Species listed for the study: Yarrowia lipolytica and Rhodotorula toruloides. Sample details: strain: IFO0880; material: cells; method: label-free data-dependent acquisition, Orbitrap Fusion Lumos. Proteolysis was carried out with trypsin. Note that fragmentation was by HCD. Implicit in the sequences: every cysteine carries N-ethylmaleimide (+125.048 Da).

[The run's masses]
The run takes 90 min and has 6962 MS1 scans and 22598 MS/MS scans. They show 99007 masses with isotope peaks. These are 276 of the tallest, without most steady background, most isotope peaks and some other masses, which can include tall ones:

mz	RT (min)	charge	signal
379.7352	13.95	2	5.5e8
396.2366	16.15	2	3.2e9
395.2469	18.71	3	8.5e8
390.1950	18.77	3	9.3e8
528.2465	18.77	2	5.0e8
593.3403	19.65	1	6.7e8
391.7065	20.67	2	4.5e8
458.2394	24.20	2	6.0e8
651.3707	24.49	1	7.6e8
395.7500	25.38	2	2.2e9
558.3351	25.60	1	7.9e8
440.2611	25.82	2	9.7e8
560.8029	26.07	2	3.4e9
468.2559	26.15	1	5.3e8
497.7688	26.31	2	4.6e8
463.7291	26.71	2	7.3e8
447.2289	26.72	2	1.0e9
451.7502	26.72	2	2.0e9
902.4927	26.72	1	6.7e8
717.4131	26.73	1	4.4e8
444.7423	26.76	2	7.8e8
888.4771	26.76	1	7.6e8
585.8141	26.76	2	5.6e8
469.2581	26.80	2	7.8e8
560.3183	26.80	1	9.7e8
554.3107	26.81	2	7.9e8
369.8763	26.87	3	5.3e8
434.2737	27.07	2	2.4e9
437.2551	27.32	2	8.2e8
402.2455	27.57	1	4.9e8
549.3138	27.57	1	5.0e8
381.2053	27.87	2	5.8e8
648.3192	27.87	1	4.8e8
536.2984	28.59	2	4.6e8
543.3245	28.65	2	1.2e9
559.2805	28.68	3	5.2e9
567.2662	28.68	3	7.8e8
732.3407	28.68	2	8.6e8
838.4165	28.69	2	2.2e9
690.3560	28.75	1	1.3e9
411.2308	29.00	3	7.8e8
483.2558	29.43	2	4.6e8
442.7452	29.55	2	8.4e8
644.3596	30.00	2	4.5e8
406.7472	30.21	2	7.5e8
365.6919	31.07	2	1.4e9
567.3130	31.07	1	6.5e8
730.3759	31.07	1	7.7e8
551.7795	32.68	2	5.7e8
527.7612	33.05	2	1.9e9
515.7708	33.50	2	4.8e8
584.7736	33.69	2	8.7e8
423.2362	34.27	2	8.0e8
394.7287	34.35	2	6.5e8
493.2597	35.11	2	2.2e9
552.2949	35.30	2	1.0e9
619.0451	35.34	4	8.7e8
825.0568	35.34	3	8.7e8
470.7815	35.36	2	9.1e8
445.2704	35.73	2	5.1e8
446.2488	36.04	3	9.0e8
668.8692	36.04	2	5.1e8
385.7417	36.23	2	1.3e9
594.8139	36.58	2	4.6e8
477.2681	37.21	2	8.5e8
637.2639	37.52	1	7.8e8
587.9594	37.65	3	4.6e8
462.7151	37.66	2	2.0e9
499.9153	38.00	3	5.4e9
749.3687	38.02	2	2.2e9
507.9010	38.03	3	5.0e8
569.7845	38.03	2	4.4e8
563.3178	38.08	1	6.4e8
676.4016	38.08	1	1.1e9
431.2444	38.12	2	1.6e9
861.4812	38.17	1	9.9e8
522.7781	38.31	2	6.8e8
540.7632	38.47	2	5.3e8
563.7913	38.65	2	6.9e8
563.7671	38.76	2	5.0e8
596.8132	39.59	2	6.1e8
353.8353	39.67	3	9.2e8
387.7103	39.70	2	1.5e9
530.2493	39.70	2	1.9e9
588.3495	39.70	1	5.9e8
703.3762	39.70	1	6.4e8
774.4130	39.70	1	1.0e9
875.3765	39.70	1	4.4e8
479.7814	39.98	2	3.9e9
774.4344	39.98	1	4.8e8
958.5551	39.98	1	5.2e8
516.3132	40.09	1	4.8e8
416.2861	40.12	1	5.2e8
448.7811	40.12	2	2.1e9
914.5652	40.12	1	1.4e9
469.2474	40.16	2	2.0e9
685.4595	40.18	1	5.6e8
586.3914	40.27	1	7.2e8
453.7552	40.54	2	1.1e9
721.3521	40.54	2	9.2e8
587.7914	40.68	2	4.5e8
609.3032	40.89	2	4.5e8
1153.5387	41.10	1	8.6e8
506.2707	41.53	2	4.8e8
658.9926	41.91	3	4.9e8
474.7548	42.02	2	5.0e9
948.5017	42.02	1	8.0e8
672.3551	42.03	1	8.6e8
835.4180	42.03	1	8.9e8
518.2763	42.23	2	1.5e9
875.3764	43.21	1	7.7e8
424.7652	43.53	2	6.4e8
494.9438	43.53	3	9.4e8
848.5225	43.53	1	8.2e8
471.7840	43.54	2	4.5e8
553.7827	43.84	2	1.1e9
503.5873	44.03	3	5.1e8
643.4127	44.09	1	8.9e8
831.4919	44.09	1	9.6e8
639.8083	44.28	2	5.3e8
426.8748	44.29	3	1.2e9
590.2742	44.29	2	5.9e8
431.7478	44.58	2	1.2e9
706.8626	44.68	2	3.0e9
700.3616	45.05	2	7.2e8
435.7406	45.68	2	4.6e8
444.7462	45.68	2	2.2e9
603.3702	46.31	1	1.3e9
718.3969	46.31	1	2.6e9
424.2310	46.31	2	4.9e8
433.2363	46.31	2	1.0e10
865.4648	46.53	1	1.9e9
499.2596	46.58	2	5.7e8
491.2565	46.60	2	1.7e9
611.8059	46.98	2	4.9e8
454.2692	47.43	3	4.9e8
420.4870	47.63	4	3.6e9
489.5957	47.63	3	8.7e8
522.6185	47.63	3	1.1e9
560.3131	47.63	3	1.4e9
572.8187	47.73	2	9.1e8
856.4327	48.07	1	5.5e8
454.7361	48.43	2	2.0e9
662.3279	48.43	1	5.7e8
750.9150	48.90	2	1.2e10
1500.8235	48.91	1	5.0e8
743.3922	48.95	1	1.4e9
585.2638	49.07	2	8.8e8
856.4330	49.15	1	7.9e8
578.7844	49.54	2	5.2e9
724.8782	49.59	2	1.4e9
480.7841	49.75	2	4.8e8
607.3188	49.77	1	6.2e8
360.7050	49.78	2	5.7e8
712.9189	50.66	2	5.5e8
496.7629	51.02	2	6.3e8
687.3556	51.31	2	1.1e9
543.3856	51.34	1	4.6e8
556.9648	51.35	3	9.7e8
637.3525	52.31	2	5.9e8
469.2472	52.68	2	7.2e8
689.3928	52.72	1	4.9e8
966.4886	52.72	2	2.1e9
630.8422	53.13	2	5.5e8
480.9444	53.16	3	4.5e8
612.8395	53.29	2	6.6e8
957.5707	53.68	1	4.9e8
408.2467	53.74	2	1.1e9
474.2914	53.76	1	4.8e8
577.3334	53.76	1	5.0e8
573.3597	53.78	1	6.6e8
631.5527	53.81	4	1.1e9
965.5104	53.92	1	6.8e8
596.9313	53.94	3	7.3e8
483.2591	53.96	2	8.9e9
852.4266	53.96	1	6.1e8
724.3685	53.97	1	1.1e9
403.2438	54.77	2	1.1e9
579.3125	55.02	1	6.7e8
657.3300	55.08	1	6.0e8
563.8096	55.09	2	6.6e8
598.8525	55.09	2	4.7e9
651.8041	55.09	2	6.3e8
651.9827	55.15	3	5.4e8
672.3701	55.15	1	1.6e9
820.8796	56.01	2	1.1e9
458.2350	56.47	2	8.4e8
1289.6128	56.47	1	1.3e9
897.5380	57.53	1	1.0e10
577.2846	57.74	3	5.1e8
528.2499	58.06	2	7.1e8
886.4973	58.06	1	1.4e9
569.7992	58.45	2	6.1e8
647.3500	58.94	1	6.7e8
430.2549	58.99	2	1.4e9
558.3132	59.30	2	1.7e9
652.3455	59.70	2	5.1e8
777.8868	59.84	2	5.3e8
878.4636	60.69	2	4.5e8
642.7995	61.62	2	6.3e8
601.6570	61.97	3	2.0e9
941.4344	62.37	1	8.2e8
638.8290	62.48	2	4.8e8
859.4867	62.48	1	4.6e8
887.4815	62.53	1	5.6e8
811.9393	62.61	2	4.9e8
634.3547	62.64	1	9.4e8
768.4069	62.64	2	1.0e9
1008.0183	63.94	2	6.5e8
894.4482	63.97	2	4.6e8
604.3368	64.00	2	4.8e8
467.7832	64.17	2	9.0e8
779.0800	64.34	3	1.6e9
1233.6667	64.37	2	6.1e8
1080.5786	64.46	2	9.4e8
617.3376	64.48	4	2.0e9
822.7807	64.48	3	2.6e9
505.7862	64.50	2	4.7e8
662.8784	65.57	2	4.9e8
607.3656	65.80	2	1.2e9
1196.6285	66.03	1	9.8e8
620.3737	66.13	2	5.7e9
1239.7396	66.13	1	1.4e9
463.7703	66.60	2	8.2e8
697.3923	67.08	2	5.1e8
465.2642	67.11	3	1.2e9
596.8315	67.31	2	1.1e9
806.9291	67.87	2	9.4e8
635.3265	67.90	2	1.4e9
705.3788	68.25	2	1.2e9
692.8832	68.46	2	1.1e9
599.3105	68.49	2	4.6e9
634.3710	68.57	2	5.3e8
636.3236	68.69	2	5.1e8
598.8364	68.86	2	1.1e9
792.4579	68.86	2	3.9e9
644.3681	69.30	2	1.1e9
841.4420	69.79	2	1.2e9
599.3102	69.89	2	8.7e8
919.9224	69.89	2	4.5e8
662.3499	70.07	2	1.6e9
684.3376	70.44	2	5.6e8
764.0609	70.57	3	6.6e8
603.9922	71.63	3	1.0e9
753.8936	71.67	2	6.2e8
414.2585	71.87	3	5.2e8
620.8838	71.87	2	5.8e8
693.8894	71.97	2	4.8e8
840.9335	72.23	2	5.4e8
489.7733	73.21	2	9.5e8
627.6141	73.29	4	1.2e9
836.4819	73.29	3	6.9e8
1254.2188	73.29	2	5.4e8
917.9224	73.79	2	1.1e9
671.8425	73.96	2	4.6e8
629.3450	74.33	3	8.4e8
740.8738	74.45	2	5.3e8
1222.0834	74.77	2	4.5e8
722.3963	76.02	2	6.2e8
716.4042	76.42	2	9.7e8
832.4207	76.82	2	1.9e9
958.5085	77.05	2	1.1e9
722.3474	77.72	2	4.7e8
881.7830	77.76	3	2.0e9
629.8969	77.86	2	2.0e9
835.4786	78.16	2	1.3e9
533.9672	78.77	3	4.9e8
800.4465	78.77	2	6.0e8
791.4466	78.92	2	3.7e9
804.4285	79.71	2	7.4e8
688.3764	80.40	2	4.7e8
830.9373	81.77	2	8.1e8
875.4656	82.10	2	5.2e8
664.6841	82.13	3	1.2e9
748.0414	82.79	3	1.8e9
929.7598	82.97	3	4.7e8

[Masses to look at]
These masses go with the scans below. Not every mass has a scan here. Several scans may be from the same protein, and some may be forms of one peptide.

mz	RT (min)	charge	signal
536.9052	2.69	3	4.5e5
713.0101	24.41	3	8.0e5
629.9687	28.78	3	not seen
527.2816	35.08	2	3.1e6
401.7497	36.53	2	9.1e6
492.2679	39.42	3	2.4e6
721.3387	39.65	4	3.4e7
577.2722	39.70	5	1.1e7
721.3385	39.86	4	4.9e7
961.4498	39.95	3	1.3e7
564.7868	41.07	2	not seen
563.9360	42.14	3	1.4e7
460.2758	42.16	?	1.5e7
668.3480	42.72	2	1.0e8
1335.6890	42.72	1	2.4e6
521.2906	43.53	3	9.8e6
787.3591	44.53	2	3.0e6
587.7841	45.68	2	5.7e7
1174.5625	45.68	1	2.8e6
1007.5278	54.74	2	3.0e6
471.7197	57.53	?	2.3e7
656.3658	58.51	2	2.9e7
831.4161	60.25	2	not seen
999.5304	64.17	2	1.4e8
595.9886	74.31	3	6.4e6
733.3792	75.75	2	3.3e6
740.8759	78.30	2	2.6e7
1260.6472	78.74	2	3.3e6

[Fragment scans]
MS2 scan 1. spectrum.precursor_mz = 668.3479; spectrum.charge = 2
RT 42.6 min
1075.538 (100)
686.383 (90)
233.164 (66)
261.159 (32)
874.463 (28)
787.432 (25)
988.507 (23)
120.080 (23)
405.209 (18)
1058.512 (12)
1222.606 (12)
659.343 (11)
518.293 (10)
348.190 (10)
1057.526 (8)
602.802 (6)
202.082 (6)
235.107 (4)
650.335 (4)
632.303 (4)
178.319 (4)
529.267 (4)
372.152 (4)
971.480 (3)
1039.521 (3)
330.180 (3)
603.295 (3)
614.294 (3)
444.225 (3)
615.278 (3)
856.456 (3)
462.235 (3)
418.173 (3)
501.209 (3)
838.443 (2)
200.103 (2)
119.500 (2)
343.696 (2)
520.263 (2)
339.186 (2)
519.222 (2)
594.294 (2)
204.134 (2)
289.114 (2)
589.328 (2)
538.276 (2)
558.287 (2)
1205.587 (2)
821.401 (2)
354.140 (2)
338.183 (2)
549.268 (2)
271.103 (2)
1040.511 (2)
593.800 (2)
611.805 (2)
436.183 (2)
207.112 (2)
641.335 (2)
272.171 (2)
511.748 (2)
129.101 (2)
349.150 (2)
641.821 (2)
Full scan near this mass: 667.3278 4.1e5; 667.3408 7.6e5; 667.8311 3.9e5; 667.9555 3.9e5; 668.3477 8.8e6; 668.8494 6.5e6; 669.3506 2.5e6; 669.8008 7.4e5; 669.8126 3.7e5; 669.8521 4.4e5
Call: IFSNSTPALGGSGK
Confidence: 0.99
From: FGENESH: predicted gene_2.115 protein (FGENESH: predicted gene_2.115, A0A0K3C992)
Matched peaks:
204.134 y2
405.209 y5
518.293 y6
589.328 y7
686.383 y8
343.696 y8++
787.432 y9
874.463 y10
1075.538 y12
538.276 y12++
1222.606 y13
611.805 y13++
261.159 b2
348.190 b3
462.235 b4
549.268 b5
988.507 b10
129.101 y1-H2O
856.456 y10-H2O
1057.526 y12-H2O
1058.512 y12-NH3
529.267 y12-H2O++
1205.587 y13-NH3
602.802 y13-H2O++
603.295 y13-NH3++
330.180 b3-H2O
444.225 b4-H2O
632.303 b6-H2O
971.480 b10-NH3
233.164 a2
659.343 parent-H2O++
202.082 internal SN
207.112 internal FS-CO
235.107 internal FS
271.103 internal SNS-H2O
289.114 internal SNS
349.150 internal FSN
436.183 internal FSNS
120.080 immonium F

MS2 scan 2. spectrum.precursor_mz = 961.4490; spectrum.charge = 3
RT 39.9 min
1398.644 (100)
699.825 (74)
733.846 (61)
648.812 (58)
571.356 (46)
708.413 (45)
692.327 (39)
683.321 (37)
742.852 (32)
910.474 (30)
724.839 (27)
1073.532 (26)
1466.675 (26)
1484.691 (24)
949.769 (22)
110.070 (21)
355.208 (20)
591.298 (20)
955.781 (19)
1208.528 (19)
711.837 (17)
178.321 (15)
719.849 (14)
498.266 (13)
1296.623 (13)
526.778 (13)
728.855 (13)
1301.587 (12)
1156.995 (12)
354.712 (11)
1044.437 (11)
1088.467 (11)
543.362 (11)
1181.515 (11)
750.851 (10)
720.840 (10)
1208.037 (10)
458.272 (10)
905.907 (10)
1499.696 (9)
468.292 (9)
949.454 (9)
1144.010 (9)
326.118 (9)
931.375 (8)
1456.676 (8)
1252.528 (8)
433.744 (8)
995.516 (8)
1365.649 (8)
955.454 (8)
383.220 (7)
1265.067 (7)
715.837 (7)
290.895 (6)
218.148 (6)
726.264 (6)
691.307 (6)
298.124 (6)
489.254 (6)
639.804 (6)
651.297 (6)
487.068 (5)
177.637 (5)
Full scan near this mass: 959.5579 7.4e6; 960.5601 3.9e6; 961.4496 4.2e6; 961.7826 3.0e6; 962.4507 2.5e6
Call: RSTLIHGTEGEDSTPCYGQQEIHAK
Confidence: 0.99
From: BY PROTMAP: gi|472583233|gb|EMS20876.1| RAN protein binding protein [Rhodosporidium toruloides NP11] gi|647402642|emb|CDR48855.1| RHTO0S21e00298g1_1 [Rhodosporidium toruloides] (FGENESH: predicted gene_9.103, A0A0K3CNZ3)
Matched peaks:
218.148 y2
355.208 y3
468.292 y4
910.474 y8
1073.532 y9
1301.587 y10
651.297 y10++
1398.644 y11
699.825 y11++
1499.696 y12
458.272 b4
571.356 b5
708.413 b6
354.712 b6++
383.220 b7++
433.744 b8++
995.516 b9
498.266 b9++
526.778 b10++
591.298 b11++
1296.623 b12
648.812 b12++
692.327 b13++
1484.691 b14
742.852 b14++
1208.037 b21++
691.307 y11-NH3++
489.254 b9-H2O++
639.804 b12-H2O++
1365.649 b13-H2O
683.321 b13-H2O++
1466.675 b14-H2O
733.846 b14-H2O++
543.362 a5
955.454 parent-H2O+++
955.781 parent-NH3+++
298.124 internal PC-CO
326.118 internal PC
110.070 immonium H

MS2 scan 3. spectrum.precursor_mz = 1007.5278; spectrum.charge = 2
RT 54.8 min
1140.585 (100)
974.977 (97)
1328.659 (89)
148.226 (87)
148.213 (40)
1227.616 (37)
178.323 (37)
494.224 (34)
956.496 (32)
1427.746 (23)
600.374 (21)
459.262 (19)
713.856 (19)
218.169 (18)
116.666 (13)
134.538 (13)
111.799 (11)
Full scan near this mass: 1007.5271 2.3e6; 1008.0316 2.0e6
Call: VVLM[Oxidation]QVTSPSPGDSPALATK
Confidence: 0.90
From: FGENESH: predicted gene_2.115 protein (FGENESH: predicted gene_2.115, A0A0K3C992)
Matched peaks:
600.374 y6
956.496 y10
1140.585 y12
1227.616 y13
1328.659 y14
1427.746 y15
459.262 b4

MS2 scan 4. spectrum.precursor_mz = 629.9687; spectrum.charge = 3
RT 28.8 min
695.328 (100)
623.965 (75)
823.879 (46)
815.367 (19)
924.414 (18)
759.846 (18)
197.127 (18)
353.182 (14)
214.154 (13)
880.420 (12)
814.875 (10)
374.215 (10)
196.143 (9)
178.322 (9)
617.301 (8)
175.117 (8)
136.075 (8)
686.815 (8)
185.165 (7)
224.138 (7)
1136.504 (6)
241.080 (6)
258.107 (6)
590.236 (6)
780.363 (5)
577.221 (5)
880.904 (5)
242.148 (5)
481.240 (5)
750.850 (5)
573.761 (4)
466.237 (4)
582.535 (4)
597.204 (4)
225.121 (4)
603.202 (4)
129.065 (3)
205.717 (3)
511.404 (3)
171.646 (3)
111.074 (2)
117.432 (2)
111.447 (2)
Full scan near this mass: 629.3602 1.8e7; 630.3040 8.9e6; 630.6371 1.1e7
Call: QLQEPRPDGSYNEAQR
Confidence: 0.99
From: BY PROTMAP: gi|472581425|gb|EMS19164.1| COBW domain containing protein 2 [Rhodosporidium toruloides NP11] gi|647395387|emb|CDR36760.1| RHTO0S02e06502g1_1 [Rhodosporidium toruloides] (FGENESH: predicted gene_8.292, A0A0K3CN17)
Matched peaks:
175.117 y1
374.215 y3
617.301 y5
780.363 y6
924.414 y8
1136.504 y10
695.328 y12++
759.846 y13++
823.879 y14++
880.420 y15++
242.148 b2
686.815 y12-NH3++
750.850 y13-H2O++
814.875 y14-H2O++
815.367 y14-NH3++
224.138 b2-H2O
225.121 b2-NH3
353.182 b3-NH3
481.240 b4-H2O
214.154 a2
623.965 parent-H2O+++
258.107 internal QE
466.237 internal PRPD
136.075 immonium Y

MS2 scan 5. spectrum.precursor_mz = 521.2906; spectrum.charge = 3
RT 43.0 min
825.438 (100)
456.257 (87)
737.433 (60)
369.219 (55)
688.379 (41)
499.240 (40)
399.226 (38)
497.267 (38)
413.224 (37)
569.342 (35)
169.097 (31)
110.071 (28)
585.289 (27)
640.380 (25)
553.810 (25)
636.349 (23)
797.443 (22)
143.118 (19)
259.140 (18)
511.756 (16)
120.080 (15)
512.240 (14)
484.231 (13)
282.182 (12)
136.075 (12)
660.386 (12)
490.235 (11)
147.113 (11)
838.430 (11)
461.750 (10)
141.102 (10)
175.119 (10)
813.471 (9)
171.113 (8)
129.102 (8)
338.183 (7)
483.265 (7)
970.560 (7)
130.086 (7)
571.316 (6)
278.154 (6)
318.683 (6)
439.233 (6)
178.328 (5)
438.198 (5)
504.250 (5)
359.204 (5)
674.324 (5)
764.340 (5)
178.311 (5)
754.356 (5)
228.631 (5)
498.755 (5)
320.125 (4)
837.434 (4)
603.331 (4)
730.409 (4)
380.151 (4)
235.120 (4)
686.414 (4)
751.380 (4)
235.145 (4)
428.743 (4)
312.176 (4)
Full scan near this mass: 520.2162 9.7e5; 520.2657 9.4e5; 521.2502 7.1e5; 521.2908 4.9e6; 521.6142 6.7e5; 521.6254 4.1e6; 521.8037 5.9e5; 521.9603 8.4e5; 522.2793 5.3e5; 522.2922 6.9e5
Call: SLRPSFHPALPPSR
Confidence: 0.99
From: FGENESH: predicted gene_2.115 protein (FGENESH: predicted gene_2.115, A0A0K3C992)
Matched peaks:
175.119 y1
359.204 y3
456.257 y4
228.631 y4++
569.342 y5
640.380 y6
737.433 y7
369.219 y7++
603.331 y11++
688.379 b6
825.438 b7
413.224 b7++
461.750 b8++
497.267 b9++
553.810 b10++
439.233 y4-NH3
312.176 y6-NH3++
428.743 y8-H2O++
660.386 a6
797.443 a7
141.102 internal PA-CO
169.097 internal PA
235.120 internal HP
282.182 internal PAL
110.071 immonium H
120.080 immonium F

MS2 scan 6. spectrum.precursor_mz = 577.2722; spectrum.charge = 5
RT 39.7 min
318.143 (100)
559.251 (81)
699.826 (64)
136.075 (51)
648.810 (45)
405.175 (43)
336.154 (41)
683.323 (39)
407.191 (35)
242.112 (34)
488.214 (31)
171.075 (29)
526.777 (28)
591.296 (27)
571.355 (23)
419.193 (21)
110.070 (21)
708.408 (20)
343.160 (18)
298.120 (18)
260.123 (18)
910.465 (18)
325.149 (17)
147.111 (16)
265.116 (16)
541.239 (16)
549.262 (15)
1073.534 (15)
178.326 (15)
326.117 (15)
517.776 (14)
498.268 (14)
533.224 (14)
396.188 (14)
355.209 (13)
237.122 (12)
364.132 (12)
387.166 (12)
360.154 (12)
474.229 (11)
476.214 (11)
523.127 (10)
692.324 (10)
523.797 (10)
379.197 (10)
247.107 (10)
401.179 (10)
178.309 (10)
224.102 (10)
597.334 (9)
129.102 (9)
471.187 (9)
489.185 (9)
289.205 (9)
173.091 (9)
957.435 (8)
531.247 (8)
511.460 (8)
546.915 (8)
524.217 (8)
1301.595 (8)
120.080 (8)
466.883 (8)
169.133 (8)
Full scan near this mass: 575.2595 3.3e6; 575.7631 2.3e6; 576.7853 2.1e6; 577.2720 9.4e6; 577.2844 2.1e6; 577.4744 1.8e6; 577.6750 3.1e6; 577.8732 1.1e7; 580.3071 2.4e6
The same neutral mass as scan 2, at another charge and at about the same time. The peaks in common include scan 2's b11++, b12++, b13++, y3, y8, y9, y10 and y11++.
Call: RSTLIHGTEGEDSTPCYGQQEIHAK
Confidence: 0.99
From: BY PROTMAP: gi|472583233|gb|EMS20876.1| RAN protein binding protein [Rhodosporidium toruloides NP11] gi|647402642|emb|CDR48855.1| RHTO0S21e00298g1_1 [Rhodosporidium toruloides] (FGENESH: predicted gene_9.103, A0A0K3CNZ3)
Matched peaks:
147.111 y1
355.209 y3
597.334 y5
910.465 y8
1073.534 y9
1301.595 y10
699.826 y11++
466.883 y11+++
571.355 b5
708.408 b6
498.268 b9++
526.777 b10++
591.296 b11++
648.810 b12++
692.324 b13++
129.102 y1-H2O
517.776 b10-H2O++
683.323 b13-H2O++
110.070 immonium H
136.075 immonium Y

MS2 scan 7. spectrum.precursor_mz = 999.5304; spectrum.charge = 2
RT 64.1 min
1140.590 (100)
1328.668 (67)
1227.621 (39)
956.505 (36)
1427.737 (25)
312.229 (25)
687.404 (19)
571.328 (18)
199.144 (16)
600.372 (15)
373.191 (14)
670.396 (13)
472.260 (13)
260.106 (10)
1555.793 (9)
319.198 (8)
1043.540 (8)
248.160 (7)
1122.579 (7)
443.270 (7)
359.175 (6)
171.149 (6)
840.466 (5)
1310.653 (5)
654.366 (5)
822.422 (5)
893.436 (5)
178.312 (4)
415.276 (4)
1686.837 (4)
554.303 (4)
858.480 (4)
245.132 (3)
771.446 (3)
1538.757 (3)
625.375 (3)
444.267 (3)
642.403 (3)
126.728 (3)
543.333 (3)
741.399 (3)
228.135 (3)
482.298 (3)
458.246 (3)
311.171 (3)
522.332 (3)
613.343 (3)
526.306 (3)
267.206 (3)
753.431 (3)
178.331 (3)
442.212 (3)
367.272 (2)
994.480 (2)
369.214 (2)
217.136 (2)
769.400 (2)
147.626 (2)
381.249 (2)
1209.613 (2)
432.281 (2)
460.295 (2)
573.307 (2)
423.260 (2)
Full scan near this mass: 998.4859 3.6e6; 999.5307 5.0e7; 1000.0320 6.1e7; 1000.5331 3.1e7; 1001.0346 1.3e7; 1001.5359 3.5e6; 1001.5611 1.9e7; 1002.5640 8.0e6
Relative to scan 3, the neutral mass is about 15.99 Da lighter. Shared peaks include scan 3's y6, y10, y12, y13, y14 and y15. Moved by the same mass: that scan's b4 to 443.270.
Call: VVLMQVTSPSPGDSPALATK
Confidence: 0.99
From: FGENESH: predicted gene_2.115 protein (FGENESH: predicted gene_2.115, A0A0K3C992)
Matched peaks:
248.160 y2
319.198 y3
432.281 y4
600.372 y6
687.404 y7
956.505 y10
1043.540 y11
1140.590 y12
1227.621 y13
1328.668 y14
1427.737 y15
1555.793 y16
1686.837 y17
199.144 b2
312.229 b3
443.270 b4
571.328 b5
670.396 b6
771.446 b7
858.480 b8
1209.613 y13-H2O
1310.653 y14-H2O
1538.757 y16-NH3
769.400 y16-H2O++
554.303 b5-NH3
753.431 b7-H2O
840.466 b8-H2O
1122.579 b11-NH3
171.149 a2
415.276 a4
543.333 a5
642.403 a6
217.136 internal LM-CO
228.135 internal QV
245.132 internal LM
260.106 internal MQ
359.175 internal MQV
369.214 internal SPAL
373.191 internal LMQ
472.260 internal VLMQ

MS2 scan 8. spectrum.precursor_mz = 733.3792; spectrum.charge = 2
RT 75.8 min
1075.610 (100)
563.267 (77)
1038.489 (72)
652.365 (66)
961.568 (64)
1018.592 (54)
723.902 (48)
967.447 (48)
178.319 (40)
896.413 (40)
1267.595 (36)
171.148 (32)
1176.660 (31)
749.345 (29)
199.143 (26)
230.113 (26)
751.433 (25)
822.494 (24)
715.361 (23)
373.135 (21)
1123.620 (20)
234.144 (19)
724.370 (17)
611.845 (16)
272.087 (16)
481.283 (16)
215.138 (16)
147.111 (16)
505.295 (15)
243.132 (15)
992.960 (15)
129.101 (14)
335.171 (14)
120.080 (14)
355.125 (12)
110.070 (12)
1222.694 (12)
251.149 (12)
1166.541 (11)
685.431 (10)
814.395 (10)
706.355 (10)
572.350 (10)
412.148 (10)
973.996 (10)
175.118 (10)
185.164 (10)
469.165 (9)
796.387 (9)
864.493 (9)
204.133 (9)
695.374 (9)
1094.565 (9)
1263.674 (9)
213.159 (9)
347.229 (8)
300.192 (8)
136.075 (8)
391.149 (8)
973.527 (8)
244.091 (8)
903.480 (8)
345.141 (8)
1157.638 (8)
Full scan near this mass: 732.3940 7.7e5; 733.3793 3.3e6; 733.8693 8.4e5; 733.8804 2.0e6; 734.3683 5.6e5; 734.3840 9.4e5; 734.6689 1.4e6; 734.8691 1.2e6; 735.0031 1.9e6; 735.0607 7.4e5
Call: DSSTGGPLVFSALSK
Confidence: 0.99
From: FACT complex subunit POB3 (RHTO0S_12e03730g, A0A061BEP3)
Matched peaks:
147.111 y1
234.144 y2
347.229 y3
505.295 y5
652.365 y6
751.433 y7
961.568 y9
481.283 y9++
1018.592 y10
1075.610 y11
1176.660 y12
391.149 b4
814.395 b9
129.101 y1-H2O
272.087 b3-H2O
373.135 b4-H2O
796.387 b9-H2O
724.370 parent-H2O++
120.080 immonium F
Likely co-fragmented peptide: VVTQAAFWPMMGK, charge 2, m/z 733.37; its peaks: b2 199.143, y2 204.133, b3 300.192, y3 335.171, y5 563.267, y6 749.345, y7 896.413, y8 967.447, y9 1038.489, y10 1166.541, y11 1267.595

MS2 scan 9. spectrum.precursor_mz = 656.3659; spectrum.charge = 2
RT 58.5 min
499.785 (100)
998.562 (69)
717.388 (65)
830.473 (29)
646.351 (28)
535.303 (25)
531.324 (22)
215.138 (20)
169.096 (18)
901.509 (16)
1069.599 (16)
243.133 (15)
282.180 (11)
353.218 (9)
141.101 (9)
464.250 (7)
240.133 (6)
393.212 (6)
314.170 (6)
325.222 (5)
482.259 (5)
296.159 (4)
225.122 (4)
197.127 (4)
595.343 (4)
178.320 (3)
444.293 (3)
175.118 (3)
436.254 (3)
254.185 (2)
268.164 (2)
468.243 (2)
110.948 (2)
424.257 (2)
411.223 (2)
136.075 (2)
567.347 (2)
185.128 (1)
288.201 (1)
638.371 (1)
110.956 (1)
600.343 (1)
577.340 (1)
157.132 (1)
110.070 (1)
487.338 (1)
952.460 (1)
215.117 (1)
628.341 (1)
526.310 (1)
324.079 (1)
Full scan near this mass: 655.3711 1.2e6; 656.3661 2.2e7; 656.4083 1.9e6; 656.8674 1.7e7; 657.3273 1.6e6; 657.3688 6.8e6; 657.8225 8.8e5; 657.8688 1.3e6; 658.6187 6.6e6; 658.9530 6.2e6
Call: EIAPAIAEVDRK
Confidence: 0.70
Alternative assignments: EIAPIAAEVDRK [0.05]; anything else [0.25]
The peaks leave doubt about the order of one residue pair.
Matched peaks, assuming the first:
646.351 y5
717.388 y6
830.473 y7
901.509 y8
998.562 y9
499.785 y9++
1069.599 y10
535.303 y10++
243.133 b2
314.170 b3
411.223 b4
482.259 b5
595.343 b6
628.341 y5-H2O
225.122 b2-H2O
296.159 b3-H2O
393.212 b4-H2O
464.250 b5-H2O
215.138 a2
567.347 a6
141.101 internal AP-CO
157.132 internal IA-CO
169.096 internal AP
185.128 internal IA
240.133 internal APA
282.180 internal IAP
353.218 internal IAPA

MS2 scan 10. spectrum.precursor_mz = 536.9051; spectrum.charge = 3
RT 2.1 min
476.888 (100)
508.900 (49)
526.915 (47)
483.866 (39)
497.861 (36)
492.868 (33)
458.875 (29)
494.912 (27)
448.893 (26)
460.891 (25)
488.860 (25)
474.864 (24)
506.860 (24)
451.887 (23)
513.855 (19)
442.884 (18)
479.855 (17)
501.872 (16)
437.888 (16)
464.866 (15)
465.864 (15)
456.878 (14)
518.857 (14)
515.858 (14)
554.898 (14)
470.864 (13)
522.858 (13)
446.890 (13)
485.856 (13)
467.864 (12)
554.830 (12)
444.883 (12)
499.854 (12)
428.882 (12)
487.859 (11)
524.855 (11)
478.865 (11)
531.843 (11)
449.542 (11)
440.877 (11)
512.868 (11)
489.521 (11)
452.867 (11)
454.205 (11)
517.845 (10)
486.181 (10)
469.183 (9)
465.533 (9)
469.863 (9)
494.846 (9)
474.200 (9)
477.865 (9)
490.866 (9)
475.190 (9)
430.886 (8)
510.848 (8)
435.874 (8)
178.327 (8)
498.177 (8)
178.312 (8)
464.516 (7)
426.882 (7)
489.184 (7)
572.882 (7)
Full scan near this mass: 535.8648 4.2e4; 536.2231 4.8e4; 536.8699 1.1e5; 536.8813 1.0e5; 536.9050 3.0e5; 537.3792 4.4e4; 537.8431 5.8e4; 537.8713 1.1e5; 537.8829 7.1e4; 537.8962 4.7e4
Call: no reliable match

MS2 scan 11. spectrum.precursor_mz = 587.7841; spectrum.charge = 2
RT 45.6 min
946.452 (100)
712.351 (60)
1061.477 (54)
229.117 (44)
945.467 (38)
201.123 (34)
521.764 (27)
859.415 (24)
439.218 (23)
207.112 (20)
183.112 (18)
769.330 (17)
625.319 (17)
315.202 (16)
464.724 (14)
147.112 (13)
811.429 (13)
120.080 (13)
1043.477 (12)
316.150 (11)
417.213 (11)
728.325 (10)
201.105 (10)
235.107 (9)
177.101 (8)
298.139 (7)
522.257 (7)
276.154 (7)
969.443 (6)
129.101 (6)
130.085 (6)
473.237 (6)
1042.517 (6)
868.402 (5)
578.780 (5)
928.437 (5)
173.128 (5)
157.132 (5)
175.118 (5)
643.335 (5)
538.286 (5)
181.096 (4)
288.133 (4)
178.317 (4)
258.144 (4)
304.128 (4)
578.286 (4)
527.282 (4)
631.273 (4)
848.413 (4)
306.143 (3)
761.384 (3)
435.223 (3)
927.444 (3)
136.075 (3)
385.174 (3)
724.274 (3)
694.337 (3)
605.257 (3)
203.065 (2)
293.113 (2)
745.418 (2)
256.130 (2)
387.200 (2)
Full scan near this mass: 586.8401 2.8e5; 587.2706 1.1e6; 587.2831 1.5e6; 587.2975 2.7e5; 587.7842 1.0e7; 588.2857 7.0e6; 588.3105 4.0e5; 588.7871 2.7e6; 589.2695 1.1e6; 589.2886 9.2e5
Call: LDSFSSVYQ[Deamidated]K
Confidence: 0.99
From: 40S ribosomal protein S7 (AAT19DRAFT_12481, A0A061AM90)
Matched peaks:
147.112 y1
276.154 y2
439.218 y3
538.286 y4
625.319 y5
712.351 y6
859.415 y7
946.452 y8
1061.477 y9
229.117 b2
316.150 b3
129.101 y1-H2O
130.085 y1-NH3
258.144 y2-H2O
694.337 y6-H2O
928.437 y8-H2O
464.724 y8-H2O++
1043.477 y9-H2O
298.139 b3-H2O
201.123 a2
578.780 parent-H2O++
203.065 internal DS
207.112 internal SF-CO
235.107 internal SF
293.113 internal YQ[Deamidated]
120.080 immonium F
136.075 immonium Y

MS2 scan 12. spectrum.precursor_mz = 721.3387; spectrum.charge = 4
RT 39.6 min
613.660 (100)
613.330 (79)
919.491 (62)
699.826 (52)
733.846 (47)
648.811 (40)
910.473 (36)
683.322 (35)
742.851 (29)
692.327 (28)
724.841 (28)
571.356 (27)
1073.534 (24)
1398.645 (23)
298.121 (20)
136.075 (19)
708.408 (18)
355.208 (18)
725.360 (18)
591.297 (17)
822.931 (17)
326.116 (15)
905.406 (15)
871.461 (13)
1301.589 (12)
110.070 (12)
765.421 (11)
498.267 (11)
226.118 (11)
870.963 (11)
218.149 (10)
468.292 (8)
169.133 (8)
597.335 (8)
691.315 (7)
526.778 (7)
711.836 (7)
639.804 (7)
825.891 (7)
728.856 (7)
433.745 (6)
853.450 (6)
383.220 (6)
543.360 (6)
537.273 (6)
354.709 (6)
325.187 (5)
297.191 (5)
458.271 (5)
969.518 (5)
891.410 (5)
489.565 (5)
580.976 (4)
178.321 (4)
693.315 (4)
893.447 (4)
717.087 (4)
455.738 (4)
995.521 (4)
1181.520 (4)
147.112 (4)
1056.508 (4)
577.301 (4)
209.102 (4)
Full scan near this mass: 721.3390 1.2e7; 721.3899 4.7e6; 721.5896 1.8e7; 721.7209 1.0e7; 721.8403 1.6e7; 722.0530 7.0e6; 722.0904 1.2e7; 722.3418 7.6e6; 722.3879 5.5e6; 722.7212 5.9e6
Same neutral mass as scan 2, at another charge and at about the same time. Shared peaks include that scan's y2, y3, y4, y8, y9, y10, y11 and y11++.
Call: RSTLIHGTEGEDSTPCYGQQEIHAK
Confidence: 0.99
From: BY PROTMAP: gi|472583233|gb|EMS20876.1| RAN protein binding protein [Rhodosporidium toruloides NP11] gi|647402642|emb|CDR48855.1| RHTO0S21e00298g1_1 [Rhodosporidium toruloides] (FGENESH: predicted gene_9.103, A0A0K3CNZ3)
Matched peaks:
147.112 y1
218.149 y2
355.208 y3
468.292 y4
597.335 y5
853.450 y7
910.473 y8
455.738 y8++
1073.534 y9
537.273 y9++
1301.589 y10
1398.645 y11
699.826 y11++
458.271 b4
571.356 b5
708.408 b6
354.709 b6++
383.220 b7++
433.745 b8++
995.521 b9
498.267 b9++
526.778 b10++
591.297 b11++
648.811 b12++
692.327 b13++
742.851 b14++
905.406 b16++
893.447 y8-NH3
1056.508 y9-NH3
691.315 y11-NH3++
639.804 b12-H2O++
683.322 b13-H2O++
733.846 b14-H2O++
543.360 a5
717.087 parent-NH3++++
209.102 internal HA
298.121 internal PC-CO
326.116 internal PC
110.070 immonium H
136.075 immonium Y

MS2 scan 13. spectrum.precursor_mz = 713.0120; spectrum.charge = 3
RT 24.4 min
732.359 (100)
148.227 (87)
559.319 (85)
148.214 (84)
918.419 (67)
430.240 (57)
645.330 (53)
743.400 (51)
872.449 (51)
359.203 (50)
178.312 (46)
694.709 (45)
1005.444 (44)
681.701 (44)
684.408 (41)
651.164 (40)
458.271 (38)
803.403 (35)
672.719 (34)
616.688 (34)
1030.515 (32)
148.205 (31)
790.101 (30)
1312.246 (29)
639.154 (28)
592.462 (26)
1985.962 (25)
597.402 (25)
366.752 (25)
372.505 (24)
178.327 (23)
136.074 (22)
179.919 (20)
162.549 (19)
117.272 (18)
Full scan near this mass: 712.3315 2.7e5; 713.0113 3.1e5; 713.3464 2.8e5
Call: RSTITPSETGTSDASSQAPSR as its M+1 isotope
Confidence: 0.99
From: Uncharacterized protein (FGENESH: predicted gene_7.368, A0A0K3CHK7)
Matched peaks:
359.203 y3
430.240 y4
645.330 y6
732.359 y7
803.403 y8
918.419 y9
1005.444 y10
458.271 b4
559.319 b5
743.400 b7
872.449 b8
1030.515 b10

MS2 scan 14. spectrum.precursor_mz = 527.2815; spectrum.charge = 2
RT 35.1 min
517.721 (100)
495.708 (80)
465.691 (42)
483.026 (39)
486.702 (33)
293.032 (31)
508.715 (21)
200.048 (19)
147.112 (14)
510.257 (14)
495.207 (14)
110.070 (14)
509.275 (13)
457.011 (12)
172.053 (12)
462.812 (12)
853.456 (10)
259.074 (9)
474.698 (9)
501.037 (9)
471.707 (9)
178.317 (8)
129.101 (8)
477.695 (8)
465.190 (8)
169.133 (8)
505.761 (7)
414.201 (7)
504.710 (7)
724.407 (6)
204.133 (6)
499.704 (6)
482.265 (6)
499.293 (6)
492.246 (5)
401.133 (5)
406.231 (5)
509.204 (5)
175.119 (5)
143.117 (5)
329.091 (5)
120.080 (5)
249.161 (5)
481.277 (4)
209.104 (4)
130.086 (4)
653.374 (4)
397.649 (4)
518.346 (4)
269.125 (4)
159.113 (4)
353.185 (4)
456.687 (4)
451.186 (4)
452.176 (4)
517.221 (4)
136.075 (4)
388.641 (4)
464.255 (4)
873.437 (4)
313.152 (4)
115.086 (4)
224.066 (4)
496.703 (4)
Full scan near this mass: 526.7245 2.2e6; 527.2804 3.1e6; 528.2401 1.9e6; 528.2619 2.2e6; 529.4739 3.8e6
Call: none found

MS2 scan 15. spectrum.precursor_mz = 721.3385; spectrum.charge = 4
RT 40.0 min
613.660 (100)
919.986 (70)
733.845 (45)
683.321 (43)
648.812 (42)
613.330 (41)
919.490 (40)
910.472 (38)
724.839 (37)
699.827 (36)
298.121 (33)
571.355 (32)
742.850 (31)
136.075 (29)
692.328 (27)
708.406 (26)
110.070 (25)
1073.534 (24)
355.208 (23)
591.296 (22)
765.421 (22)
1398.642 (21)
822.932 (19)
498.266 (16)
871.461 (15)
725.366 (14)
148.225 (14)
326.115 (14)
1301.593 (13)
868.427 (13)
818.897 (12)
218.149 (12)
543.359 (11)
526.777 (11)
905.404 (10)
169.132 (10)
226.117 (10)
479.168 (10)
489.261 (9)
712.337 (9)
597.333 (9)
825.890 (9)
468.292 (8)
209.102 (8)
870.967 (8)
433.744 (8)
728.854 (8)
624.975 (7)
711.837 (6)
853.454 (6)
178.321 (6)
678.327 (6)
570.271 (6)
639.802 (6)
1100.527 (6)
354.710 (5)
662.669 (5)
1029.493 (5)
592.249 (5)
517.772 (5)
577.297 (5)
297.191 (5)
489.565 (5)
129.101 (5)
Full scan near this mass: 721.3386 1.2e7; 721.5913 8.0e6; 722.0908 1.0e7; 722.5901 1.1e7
Same neutral mass as scan 2, in a different charge state and at about the same time. The peaks in common include that scan's y2, y3, y4, y8, y9, y10, y11 and y11++.
Call: RSTLIHGTEGEDSTPCYGQQEIHAK
Confidence: 0.99
From: BY PROTMAP: gi|472583233|gb|EMS20876.1| RAN protein binding protein [Rhodosporidium toruloides NP11] gi|647402642|emb|CDR48855.1| RHTO0S21e00298g1_1 [Rhodosporidium toruloides] (FGENESH: predicted gene_9.103, A0A0K3CNZ3)
Matched peaks:
218.149 y2
355.208 y3
468.292 y4
597.333 y5
853.454 y7
910.472 y8
1073.534 y9
1301.593 y10
1398.642 y11
699.827 y11++
571.355 b5
708.406 b6
354.710 b6++
433.744 b8++
498.266 b9++
526.777 b10++
591.296 b11++
648.812 b12++
692.328 b13++
742.850 b14++
905.404 b16++
129.101 y1-H2O
489.261 b9-H2O++
517.772 b10-H2O++
639.802 b12-H2O++
683.321 b13-H2O++
733.845 b14-H2O++
543.359 a5
209.102 internal HA
298.121 internal PC-CO
326.115 internal PC
110.070 immonium H
136.075 immonium Y

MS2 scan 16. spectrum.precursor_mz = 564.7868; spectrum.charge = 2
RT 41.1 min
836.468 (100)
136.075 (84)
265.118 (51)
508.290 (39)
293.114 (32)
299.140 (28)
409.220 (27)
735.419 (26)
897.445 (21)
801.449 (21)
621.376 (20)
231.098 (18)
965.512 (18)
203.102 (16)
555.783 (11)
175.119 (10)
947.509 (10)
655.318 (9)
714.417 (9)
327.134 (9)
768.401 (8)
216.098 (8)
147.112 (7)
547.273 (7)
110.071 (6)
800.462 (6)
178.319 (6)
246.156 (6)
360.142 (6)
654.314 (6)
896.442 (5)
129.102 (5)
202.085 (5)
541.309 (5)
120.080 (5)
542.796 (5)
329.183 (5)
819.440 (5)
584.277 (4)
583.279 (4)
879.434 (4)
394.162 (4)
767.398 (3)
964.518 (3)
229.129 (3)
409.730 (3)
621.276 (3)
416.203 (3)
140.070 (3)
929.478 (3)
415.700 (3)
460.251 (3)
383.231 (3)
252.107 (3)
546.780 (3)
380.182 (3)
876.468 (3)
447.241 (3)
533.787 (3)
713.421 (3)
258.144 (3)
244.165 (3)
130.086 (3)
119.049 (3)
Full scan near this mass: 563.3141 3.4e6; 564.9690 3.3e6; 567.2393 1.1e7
Call: YETNLVYAR
Confidence: 0.99
From: FGENESH: predicted gene_2.115 protein (FGENESH: predicted gene_2.115, A0A0K3C992)
Matched peaks:
175.119 y1
246.156 y2
409.220 y3
508.290 y4
621.376 y5
735.419 y6
836.468 y7
965.512 y8
293.114 b2
394.162 b3
229.129 y2-NH3
819.440 y7-NH3
409.730 y7-H2O++
947.509 y8-H2O
265.118 a2
555.783 parent-H2O++
203.102 internal ET-CO
216.098 internal TN
231.098 internal ET
329.183 internal TNL
136.075 immonium Y

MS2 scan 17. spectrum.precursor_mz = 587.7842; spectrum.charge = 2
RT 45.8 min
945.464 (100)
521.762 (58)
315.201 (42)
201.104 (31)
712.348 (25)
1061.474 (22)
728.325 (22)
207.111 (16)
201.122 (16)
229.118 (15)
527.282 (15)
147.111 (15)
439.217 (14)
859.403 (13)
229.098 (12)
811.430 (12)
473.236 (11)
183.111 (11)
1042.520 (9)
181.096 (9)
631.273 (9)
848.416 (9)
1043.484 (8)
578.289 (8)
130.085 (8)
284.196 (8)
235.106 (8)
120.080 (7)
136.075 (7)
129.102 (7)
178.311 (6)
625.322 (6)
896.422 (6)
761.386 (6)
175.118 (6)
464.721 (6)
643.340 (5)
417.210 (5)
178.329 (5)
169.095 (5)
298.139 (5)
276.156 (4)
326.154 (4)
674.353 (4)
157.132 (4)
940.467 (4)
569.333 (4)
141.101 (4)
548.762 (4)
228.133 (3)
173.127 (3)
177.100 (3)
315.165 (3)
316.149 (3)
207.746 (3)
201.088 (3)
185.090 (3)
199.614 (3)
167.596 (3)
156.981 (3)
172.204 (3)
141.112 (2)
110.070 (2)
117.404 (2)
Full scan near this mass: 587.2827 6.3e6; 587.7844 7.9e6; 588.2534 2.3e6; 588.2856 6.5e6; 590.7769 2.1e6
Call: MPPSSFPDPAK as its M+1 isotope
Confidence: 0.99
From: FGENESH: predicted gene_2.115 protein (FGENESH: predicted gene_2.115, A0A0K3C992)
Matched peaks:
147.111 y1
315.201 y3
527.282 y5
674.353 y6
761.386 y7
848.416 y8
945.464 y9
473.236 y9++
1042.520 y10
521.762 y10++
229.098 b2
326.154 b3
129.102 y1-H2O
130.085 y1-NH3
201.122 y2-NH3
464.721 y9-NH3++
201.104 a2
578.289 parent-H2O++
141.101 internal PA-CO
169.095 internal PA
185.090 internal PS
207.111 internal SF-CO
235.106 internal SF
631.273 internal PSSFPD
120.080 immonium F

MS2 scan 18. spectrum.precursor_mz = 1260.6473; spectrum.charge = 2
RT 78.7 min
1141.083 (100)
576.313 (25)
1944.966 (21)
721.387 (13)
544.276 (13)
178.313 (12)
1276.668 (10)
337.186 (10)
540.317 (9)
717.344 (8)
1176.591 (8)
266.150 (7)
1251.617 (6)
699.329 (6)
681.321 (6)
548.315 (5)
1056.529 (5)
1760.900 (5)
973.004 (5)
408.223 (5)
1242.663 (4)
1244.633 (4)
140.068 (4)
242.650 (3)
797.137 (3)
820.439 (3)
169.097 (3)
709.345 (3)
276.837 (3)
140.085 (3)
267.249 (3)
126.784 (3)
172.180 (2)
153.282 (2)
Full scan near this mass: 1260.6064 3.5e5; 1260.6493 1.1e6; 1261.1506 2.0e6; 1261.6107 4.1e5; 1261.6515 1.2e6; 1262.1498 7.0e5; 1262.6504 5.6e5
Call: APAPPAAPSPSTAQPQFVESVMAIR
Confidence: 0.90
From: BY PROTMAP: gi|472583233|gb|EMS20876.1| RAN protein binding protein [Rhodosporidium toruloides NP11] gi|647402642|emb|CDR48855.1| RHTO0S21e00298g1_1 [Rhodosporidium toruloides] (FGENESH: predicted gene_9.103, A0A0K3CNZ3)
Matched peaks:
1276.668 y11
1760.900 y16
1944.966 y18
973.004 y18++
1141.083 y22++
1176.591 y23++
169.097 b2
337.186 b4
576.313 b7
1244.633 b14
548.315 a7
266.150 internal PAP

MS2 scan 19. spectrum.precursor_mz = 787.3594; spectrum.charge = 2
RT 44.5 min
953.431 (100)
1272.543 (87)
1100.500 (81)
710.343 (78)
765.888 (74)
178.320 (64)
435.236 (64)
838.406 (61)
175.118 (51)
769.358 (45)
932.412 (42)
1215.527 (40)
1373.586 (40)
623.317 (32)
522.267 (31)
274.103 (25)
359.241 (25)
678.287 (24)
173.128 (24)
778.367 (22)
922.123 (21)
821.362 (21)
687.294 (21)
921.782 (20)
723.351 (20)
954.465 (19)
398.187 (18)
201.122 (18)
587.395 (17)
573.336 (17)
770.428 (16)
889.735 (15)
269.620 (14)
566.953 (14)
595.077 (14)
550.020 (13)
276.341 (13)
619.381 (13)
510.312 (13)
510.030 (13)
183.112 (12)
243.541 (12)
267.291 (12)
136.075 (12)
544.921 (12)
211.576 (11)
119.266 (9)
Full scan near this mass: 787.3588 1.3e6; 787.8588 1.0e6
Call: LSTGDFDQSTSPYR
Confidence: 0.99
From: Sodium/hydrogen exchanger (FGENESH: predicted gene_13.28, A0A0K3CNS7)
Matched peaks:
175.118 y1
435.236 y3
522.267 y4
623.317 y5
710.343 y6
838.406 y7
953.431 y8
1100.500 y9
1215.527 y10
1272.543 y11
1373.586 y12
687.294 y12++
201.122 b2
678.287 y12-H2O++
183.112 b2-H2O
173.128 a2
778.367 parent-H2O++
274.103 internal TGD
136.075 immonium Y

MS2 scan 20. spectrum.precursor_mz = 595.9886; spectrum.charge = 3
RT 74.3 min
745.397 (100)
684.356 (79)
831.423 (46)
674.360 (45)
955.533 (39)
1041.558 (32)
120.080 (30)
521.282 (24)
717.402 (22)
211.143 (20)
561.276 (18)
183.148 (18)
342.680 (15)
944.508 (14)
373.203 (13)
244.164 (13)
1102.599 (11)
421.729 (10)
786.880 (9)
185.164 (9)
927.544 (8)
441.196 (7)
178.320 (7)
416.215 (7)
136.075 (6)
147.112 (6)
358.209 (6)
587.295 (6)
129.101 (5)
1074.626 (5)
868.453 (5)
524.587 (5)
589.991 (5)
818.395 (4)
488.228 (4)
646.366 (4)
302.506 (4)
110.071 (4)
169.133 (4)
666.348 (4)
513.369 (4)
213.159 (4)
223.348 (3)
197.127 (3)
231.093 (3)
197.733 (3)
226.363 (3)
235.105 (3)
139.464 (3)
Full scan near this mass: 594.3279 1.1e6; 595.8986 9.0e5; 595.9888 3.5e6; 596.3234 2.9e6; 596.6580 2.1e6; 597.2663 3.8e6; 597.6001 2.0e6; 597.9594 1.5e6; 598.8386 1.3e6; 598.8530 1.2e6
Call: RFEAGLAPLFPVDEPK
Confidence: 0.99
From: Required for respiratory growth protein 9, mitochondrial (FGENESH: predicted gene_18.74, A0A0K3CS48)
Matched peaks:
147.112 y1
244.164 y2
373.203 y3
488.228 y4
587.295 y5
684.356 y6
342.680 y6++
831.423 y7
416.215 y7++
944.508 y8
1041.558 y9
521.282 y9++
561.276 b5
674.360 b6
745.397 b7
421.729 b8++
955.533 b9
1102.599 b10
129.101 y1-H2O
666.348 y6-H2O
646.366 a6
717.402 a7
169.133 internal PV-CO
183.148 internal PL-CO
197.127 internal PV
211.143 internal PL
358.209 internal PLF
441.196 internal PVDE
120.080 immonium F

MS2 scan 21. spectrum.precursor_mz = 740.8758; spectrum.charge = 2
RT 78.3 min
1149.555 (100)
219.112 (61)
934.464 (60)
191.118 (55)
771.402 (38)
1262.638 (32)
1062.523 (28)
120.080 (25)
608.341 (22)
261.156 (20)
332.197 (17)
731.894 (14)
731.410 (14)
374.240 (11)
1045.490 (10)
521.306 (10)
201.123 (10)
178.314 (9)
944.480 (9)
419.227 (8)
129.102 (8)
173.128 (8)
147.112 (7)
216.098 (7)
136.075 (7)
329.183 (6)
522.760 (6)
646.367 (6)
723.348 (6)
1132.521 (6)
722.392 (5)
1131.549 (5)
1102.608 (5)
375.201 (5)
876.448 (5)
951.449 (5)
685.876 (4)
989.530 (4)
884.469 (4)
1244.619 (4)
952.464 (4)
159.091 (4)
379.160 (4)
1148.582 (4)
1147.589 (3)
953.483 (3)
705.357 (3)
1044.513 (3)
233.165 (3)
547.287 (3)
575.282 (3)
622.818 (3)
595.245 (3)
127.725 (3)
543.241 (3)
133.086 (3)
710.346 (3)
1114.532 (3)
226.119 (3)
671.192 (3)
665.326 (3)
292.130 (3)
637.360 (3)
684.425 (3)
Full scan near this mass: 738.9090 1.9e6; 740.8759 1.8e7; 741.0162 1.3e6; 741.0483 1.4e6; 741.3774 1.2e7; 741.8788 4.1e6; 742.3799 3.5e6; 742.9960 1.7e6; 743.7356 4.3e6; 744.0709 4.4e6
Call: AFLSQYYSFLNK
Confidence: 0.99
From: BY PROTMAP: gi|472583233|gb|EMS20876.1| RAN protein binding protein [Rhodosporidium toruloides NP11] gi|647402642|emb|CDR48855.1| RHTO0S21e00298g1_1 [Rhodosporidium toruloides] (FGENESH: predicted gene_9.103, A0A0K3CNZ3)
Matched peaks:
147.112 y1
261.156 y2
374.240 y3
521.306 y4
608.341 y5
771.402 y6
934.464 y7
1062.523 y8
1149.555 y9
575.282 y9++
1262.638 y10
705.357 y11++
219.112 b2
332.197 b3
419.227 b4
547.287 b5
710.346 b6
129.102 y1-H2O
1044.513 y8-H2O
1045.490 y8-NH3
522.760 y8-H2O++
1131.549 y9-H2O
1132.521 y9-NH3
1244.619 y10-H2O
622.818 y10-H2O++
191.118 a2
173.128 internal LS-CO
201.123 internal LS
216.098 internal SQ
292.130 internal QY
329.183 internal LSQ
375.201 internal FLN
379.160 internal SQY
120.080 immonium F
136.075 immonium Y

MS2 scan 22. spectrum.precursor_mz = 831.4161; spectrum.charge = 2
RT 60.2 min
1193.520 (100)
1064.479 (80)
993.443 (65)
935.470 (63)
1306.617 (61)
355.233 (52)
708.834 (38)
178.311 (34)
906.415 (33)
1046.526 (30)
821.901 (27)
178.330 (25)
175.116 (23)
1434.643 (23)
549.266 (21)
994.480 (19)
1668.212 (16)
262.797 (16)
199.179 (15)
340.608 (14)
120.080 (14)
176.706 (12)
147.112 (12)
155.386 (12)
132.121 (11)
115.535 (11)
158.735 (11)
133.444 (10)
Call: LLQLEASDELSSAER as its M+1 isotope
Confidence: 0.90
From: Amino acid permease-domain containing protein (AAT19DRAFT_11625, A0A2S9ZW53)
Matched peaks:
175.116 y1
549.266 y5
906.415 y8
993.443 y9
1064.479 y10
1193.520 y11
1306.617 y12
1434.643 y13
355.233 b3
708.834 y13-H2O++
199.179 a2
821.901 parent-H2O++

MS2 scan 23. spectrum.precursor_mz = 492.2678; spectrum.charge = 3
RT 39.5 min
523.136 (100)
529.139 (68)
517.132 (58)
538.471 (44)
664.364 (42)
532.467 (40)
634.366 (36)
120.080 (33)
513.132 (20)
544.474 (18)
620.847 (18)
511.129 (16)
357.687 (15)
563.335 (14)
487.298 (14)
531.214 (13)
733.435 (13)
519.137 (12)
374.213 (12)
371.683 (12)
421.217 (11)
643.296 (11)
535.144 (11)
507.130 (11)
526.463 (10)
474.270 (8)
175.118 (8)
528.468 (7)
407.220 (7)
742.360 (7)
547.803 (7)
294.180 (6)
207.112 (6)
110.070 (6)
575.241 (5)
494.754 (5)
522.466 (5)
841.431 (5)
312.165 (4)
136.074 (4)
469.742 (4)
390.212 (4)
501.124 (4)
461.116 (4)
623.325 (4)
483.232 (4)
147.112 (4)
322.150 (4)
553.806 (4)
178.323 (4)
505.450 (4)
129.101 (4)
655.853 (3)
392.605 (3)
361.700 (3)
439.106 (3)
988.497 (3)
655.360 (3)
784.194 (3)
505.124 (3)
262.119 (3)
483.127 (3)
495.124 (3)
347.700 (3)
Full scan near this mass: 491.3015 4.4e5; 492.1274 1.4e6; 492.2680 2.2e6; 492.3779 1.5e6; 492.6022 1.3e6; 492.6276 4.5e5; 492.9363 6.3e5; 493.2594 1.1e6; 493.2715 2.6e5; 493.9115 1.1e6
Call: FSDRHVVFIAQR
Confidence: 0.99
From: 40S ribosomal protein S7 (AAT19DRAFT_12481, A0A061AM90)
Matched peaks:
175.118 y1
374.213 y3
487.298 y4
634.366 y5
733.435 y6
563.335 y9++
620.847 y10++
664.364 y11++
643.296 b5
322.150 b5++
742.360 b6
371.683 b6++
841.431 b7
421.217 b7++
988.497 b8
494.754 b8++
655.360 y11-H2O++
655.853 y11-NH3++
207.112 a2
110.070 immonium H
120.080 immonium F

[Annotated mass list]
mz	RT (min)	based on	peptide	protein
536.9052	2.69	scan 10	unknown	-
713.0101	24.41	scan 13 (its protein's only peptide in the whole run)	RSTITPSETGTSDASSQAPSR as its M+1 isotope	Uncharacterized protein (A0A0K3CHK7) (rests on one peptide)
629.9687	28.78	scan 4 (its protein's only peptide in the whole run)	QLQEPRPDGSYNEAQR	BY PROTMAP: gi|472581425|gb|EMS19164.1| COBW domain containing protein 2 [Rhodosporidium toruloides NP11] gi|647395387|emb|CDR36760.1| RHTO0S02e06502g1_1 [Rhodosporidium toruloides] (A0A0K3CN17) (rests on one peptide)
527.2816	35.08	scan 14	unknown	-
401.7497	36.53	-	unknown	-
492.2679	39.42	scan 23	FSDRHVVFIAQR	40S ribosomal protein S7 (A0A061AM90)
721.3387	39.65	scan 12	RSTLIHGTEGEDSTPCYGQQEIHAK	BY PROTMAP: gi|472583233|gb|EMS20876.1| RAN protein binding protein [Rhodosporidium toruloides NP11] gi|647402642|emb|CDR48855.1| RHTO0S21e00298g1_1 [Rhodosporidium toruloides] (A0A0K3CNZ3)
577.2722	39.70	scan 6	RSTLIHGTEGEDSTPCYGQQEIHAK	BY PROTMAP: gi|472583233|gb|EMS20876.1| RAN protein binding protein [Rhodosporidium toruloides NP11] gi|647402642|emb|CDR48855.1| RHTO0S21e00298g1_1 [Rhodosporidium toruloides] (A0A0K3CNZ3)
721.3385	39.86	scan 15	RSTLIHGTEGEDSTPCYGQQEIHAK	BY PROTMAP: gi|472583233|gb|EMS20876.1| RAN protein binding protein [Rhodosporidium toruloides NP11] gi|647402642|emb|CDR48855.1| RHTO0S21e00298g1_1 [Rhodosporidium toruloides] (A0A0K3CNZ3)
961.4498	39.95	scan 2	RSTLIHGTEGEDSTPCYGQQEIHAK	BY PROTMAP: gi|472583233|gb|EMS20876.1| RAN protein binding protein [Rhodosporidium toruloides NP11] gi|647402642|emb|CDR48855.1| RHTO0S21e00298g1_1 [Rhodosporidium toruloides] (A0A0K3CNZ3)
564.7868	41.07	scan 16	YETNLVYAR	FGENESH: predicted gene_2.115 protein (A0A0K3C992)
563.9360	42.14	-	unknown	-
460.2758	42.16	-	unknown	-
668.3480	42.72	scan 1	IFSNSTPALGGSGK	FGENESH: predicted gene_2.115 protein (A0A0K3C992)
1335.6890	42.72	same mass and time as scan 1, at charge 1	IFSNSTPALGGSGK	FGENESH: predicted gene_2.115 protein (A0A0K3C992)
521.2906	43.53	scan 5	SLRPSFHPALPPSR	FGENESH: predicted gene_2.115 protein (A0A0K3C992)
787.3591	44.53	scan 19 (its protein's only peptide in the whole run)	LSTGDFDQSTSPYR	Sodium/hydrogen exchanger (A0A0K3CNS7) (rests on one peptide)
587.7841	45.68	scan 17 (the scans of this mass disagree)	MPPSSFPDPAK as its M+1 isotope	FGENESH: predicted gene_2.115 protein (A0A0K3C992)
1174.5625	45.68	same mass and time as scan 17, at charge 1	MPPSSFPDPAK as its M+1 isotope	FGENESH: predicted gene_2.115 protein (A0A0K3C992)
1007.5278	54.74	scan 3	VVLM[Oxidation]QVTSPSPGDSPALATK	FGENESH: predicted gene_2.115 protein (A0A0K3C992)
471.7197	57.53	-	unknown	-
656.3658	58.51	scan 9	EIAPAIAEVDRK (uncertain)	-
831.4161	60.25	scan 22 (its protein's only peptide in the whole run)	LLQLEASDELSSAER as its M+1 isotope	Amino acid permease-domain containing protein (A0A2S9ZW53) (rests on one peptide)
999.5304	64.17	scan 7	VVLMQVTSPSPGDSPALATK	FGENESH: predicted gene_2.115 protein (A0A0K3C992)
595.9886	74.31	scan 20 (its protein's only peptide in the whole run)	RFEAGLAPLFPVDEPK	Required for respiratory growth protein 9, mitochondrial (A0A0K3CS48) (rests on one peptide)
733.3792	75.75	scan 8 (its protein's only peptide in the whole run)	DSSTGGPLVFSALSK	FACT complex subunit POB3 (A0A061BEP3) (rests on one peptide)
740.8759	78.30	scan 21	AFLSQYYSFLNK	BY PROTMAP: gi|472583233|gb|EMS20876.1| RAN protein binding protein [Rhodosporidium toruloides NP11] gi|647402642|emb|CDR48855.1| RHTO0S21e00298g1_1 [Rhodosporidium toruloides] (A0A0K3CNZ3)
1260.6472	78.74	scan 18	APAPPAAPSPSTAQPQFVESVMAIR	BY PROTMAP: gi|472583233|gb|EMS20876.1| RAN protein binding protein [Rhodosporidium toruloides NP11] gi|647402642|emb|CDR48855.1| RHTO0S21e00298g1_1 [Rhodosporidium toruloides] (A0A0K3CNZ3)

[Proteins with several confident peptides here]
- Scans 1, 3, 5, 7, 16 and 17: 5 peptides of FGENESH: predicted gene_2.115 protein (FGENESH: predicted gene_2.115, A0A0K3C992). These scans cover residues 157-181, 346-354, 532-551 and 923-936 of its 1024 residues.
- Scans 2, 6, 12, 15, 18 and 21: 3 peptides of BY PROTMAP: gi|472583233|gb|EMS20876.1| RAN protein binding protein [Rhodosporidium toruloides NP11] gi|647402642|emb|CDR48855.1| RHTO0S21e00298g1_1 [Rhodosporidium toruloides] (FGENESH: predicted gene_9.103, A0A0K3CNZ3). These scans cover residues 22-33, 45-69 and 350-374 of its 509 residues.
- Scans 11 and 23: 2 peptides of 40S ribosomal protein S7 (AAT19DRAFT_12481, A0A061AM90). These scans cover residues 90-101 and 171-180 of its 192 residues.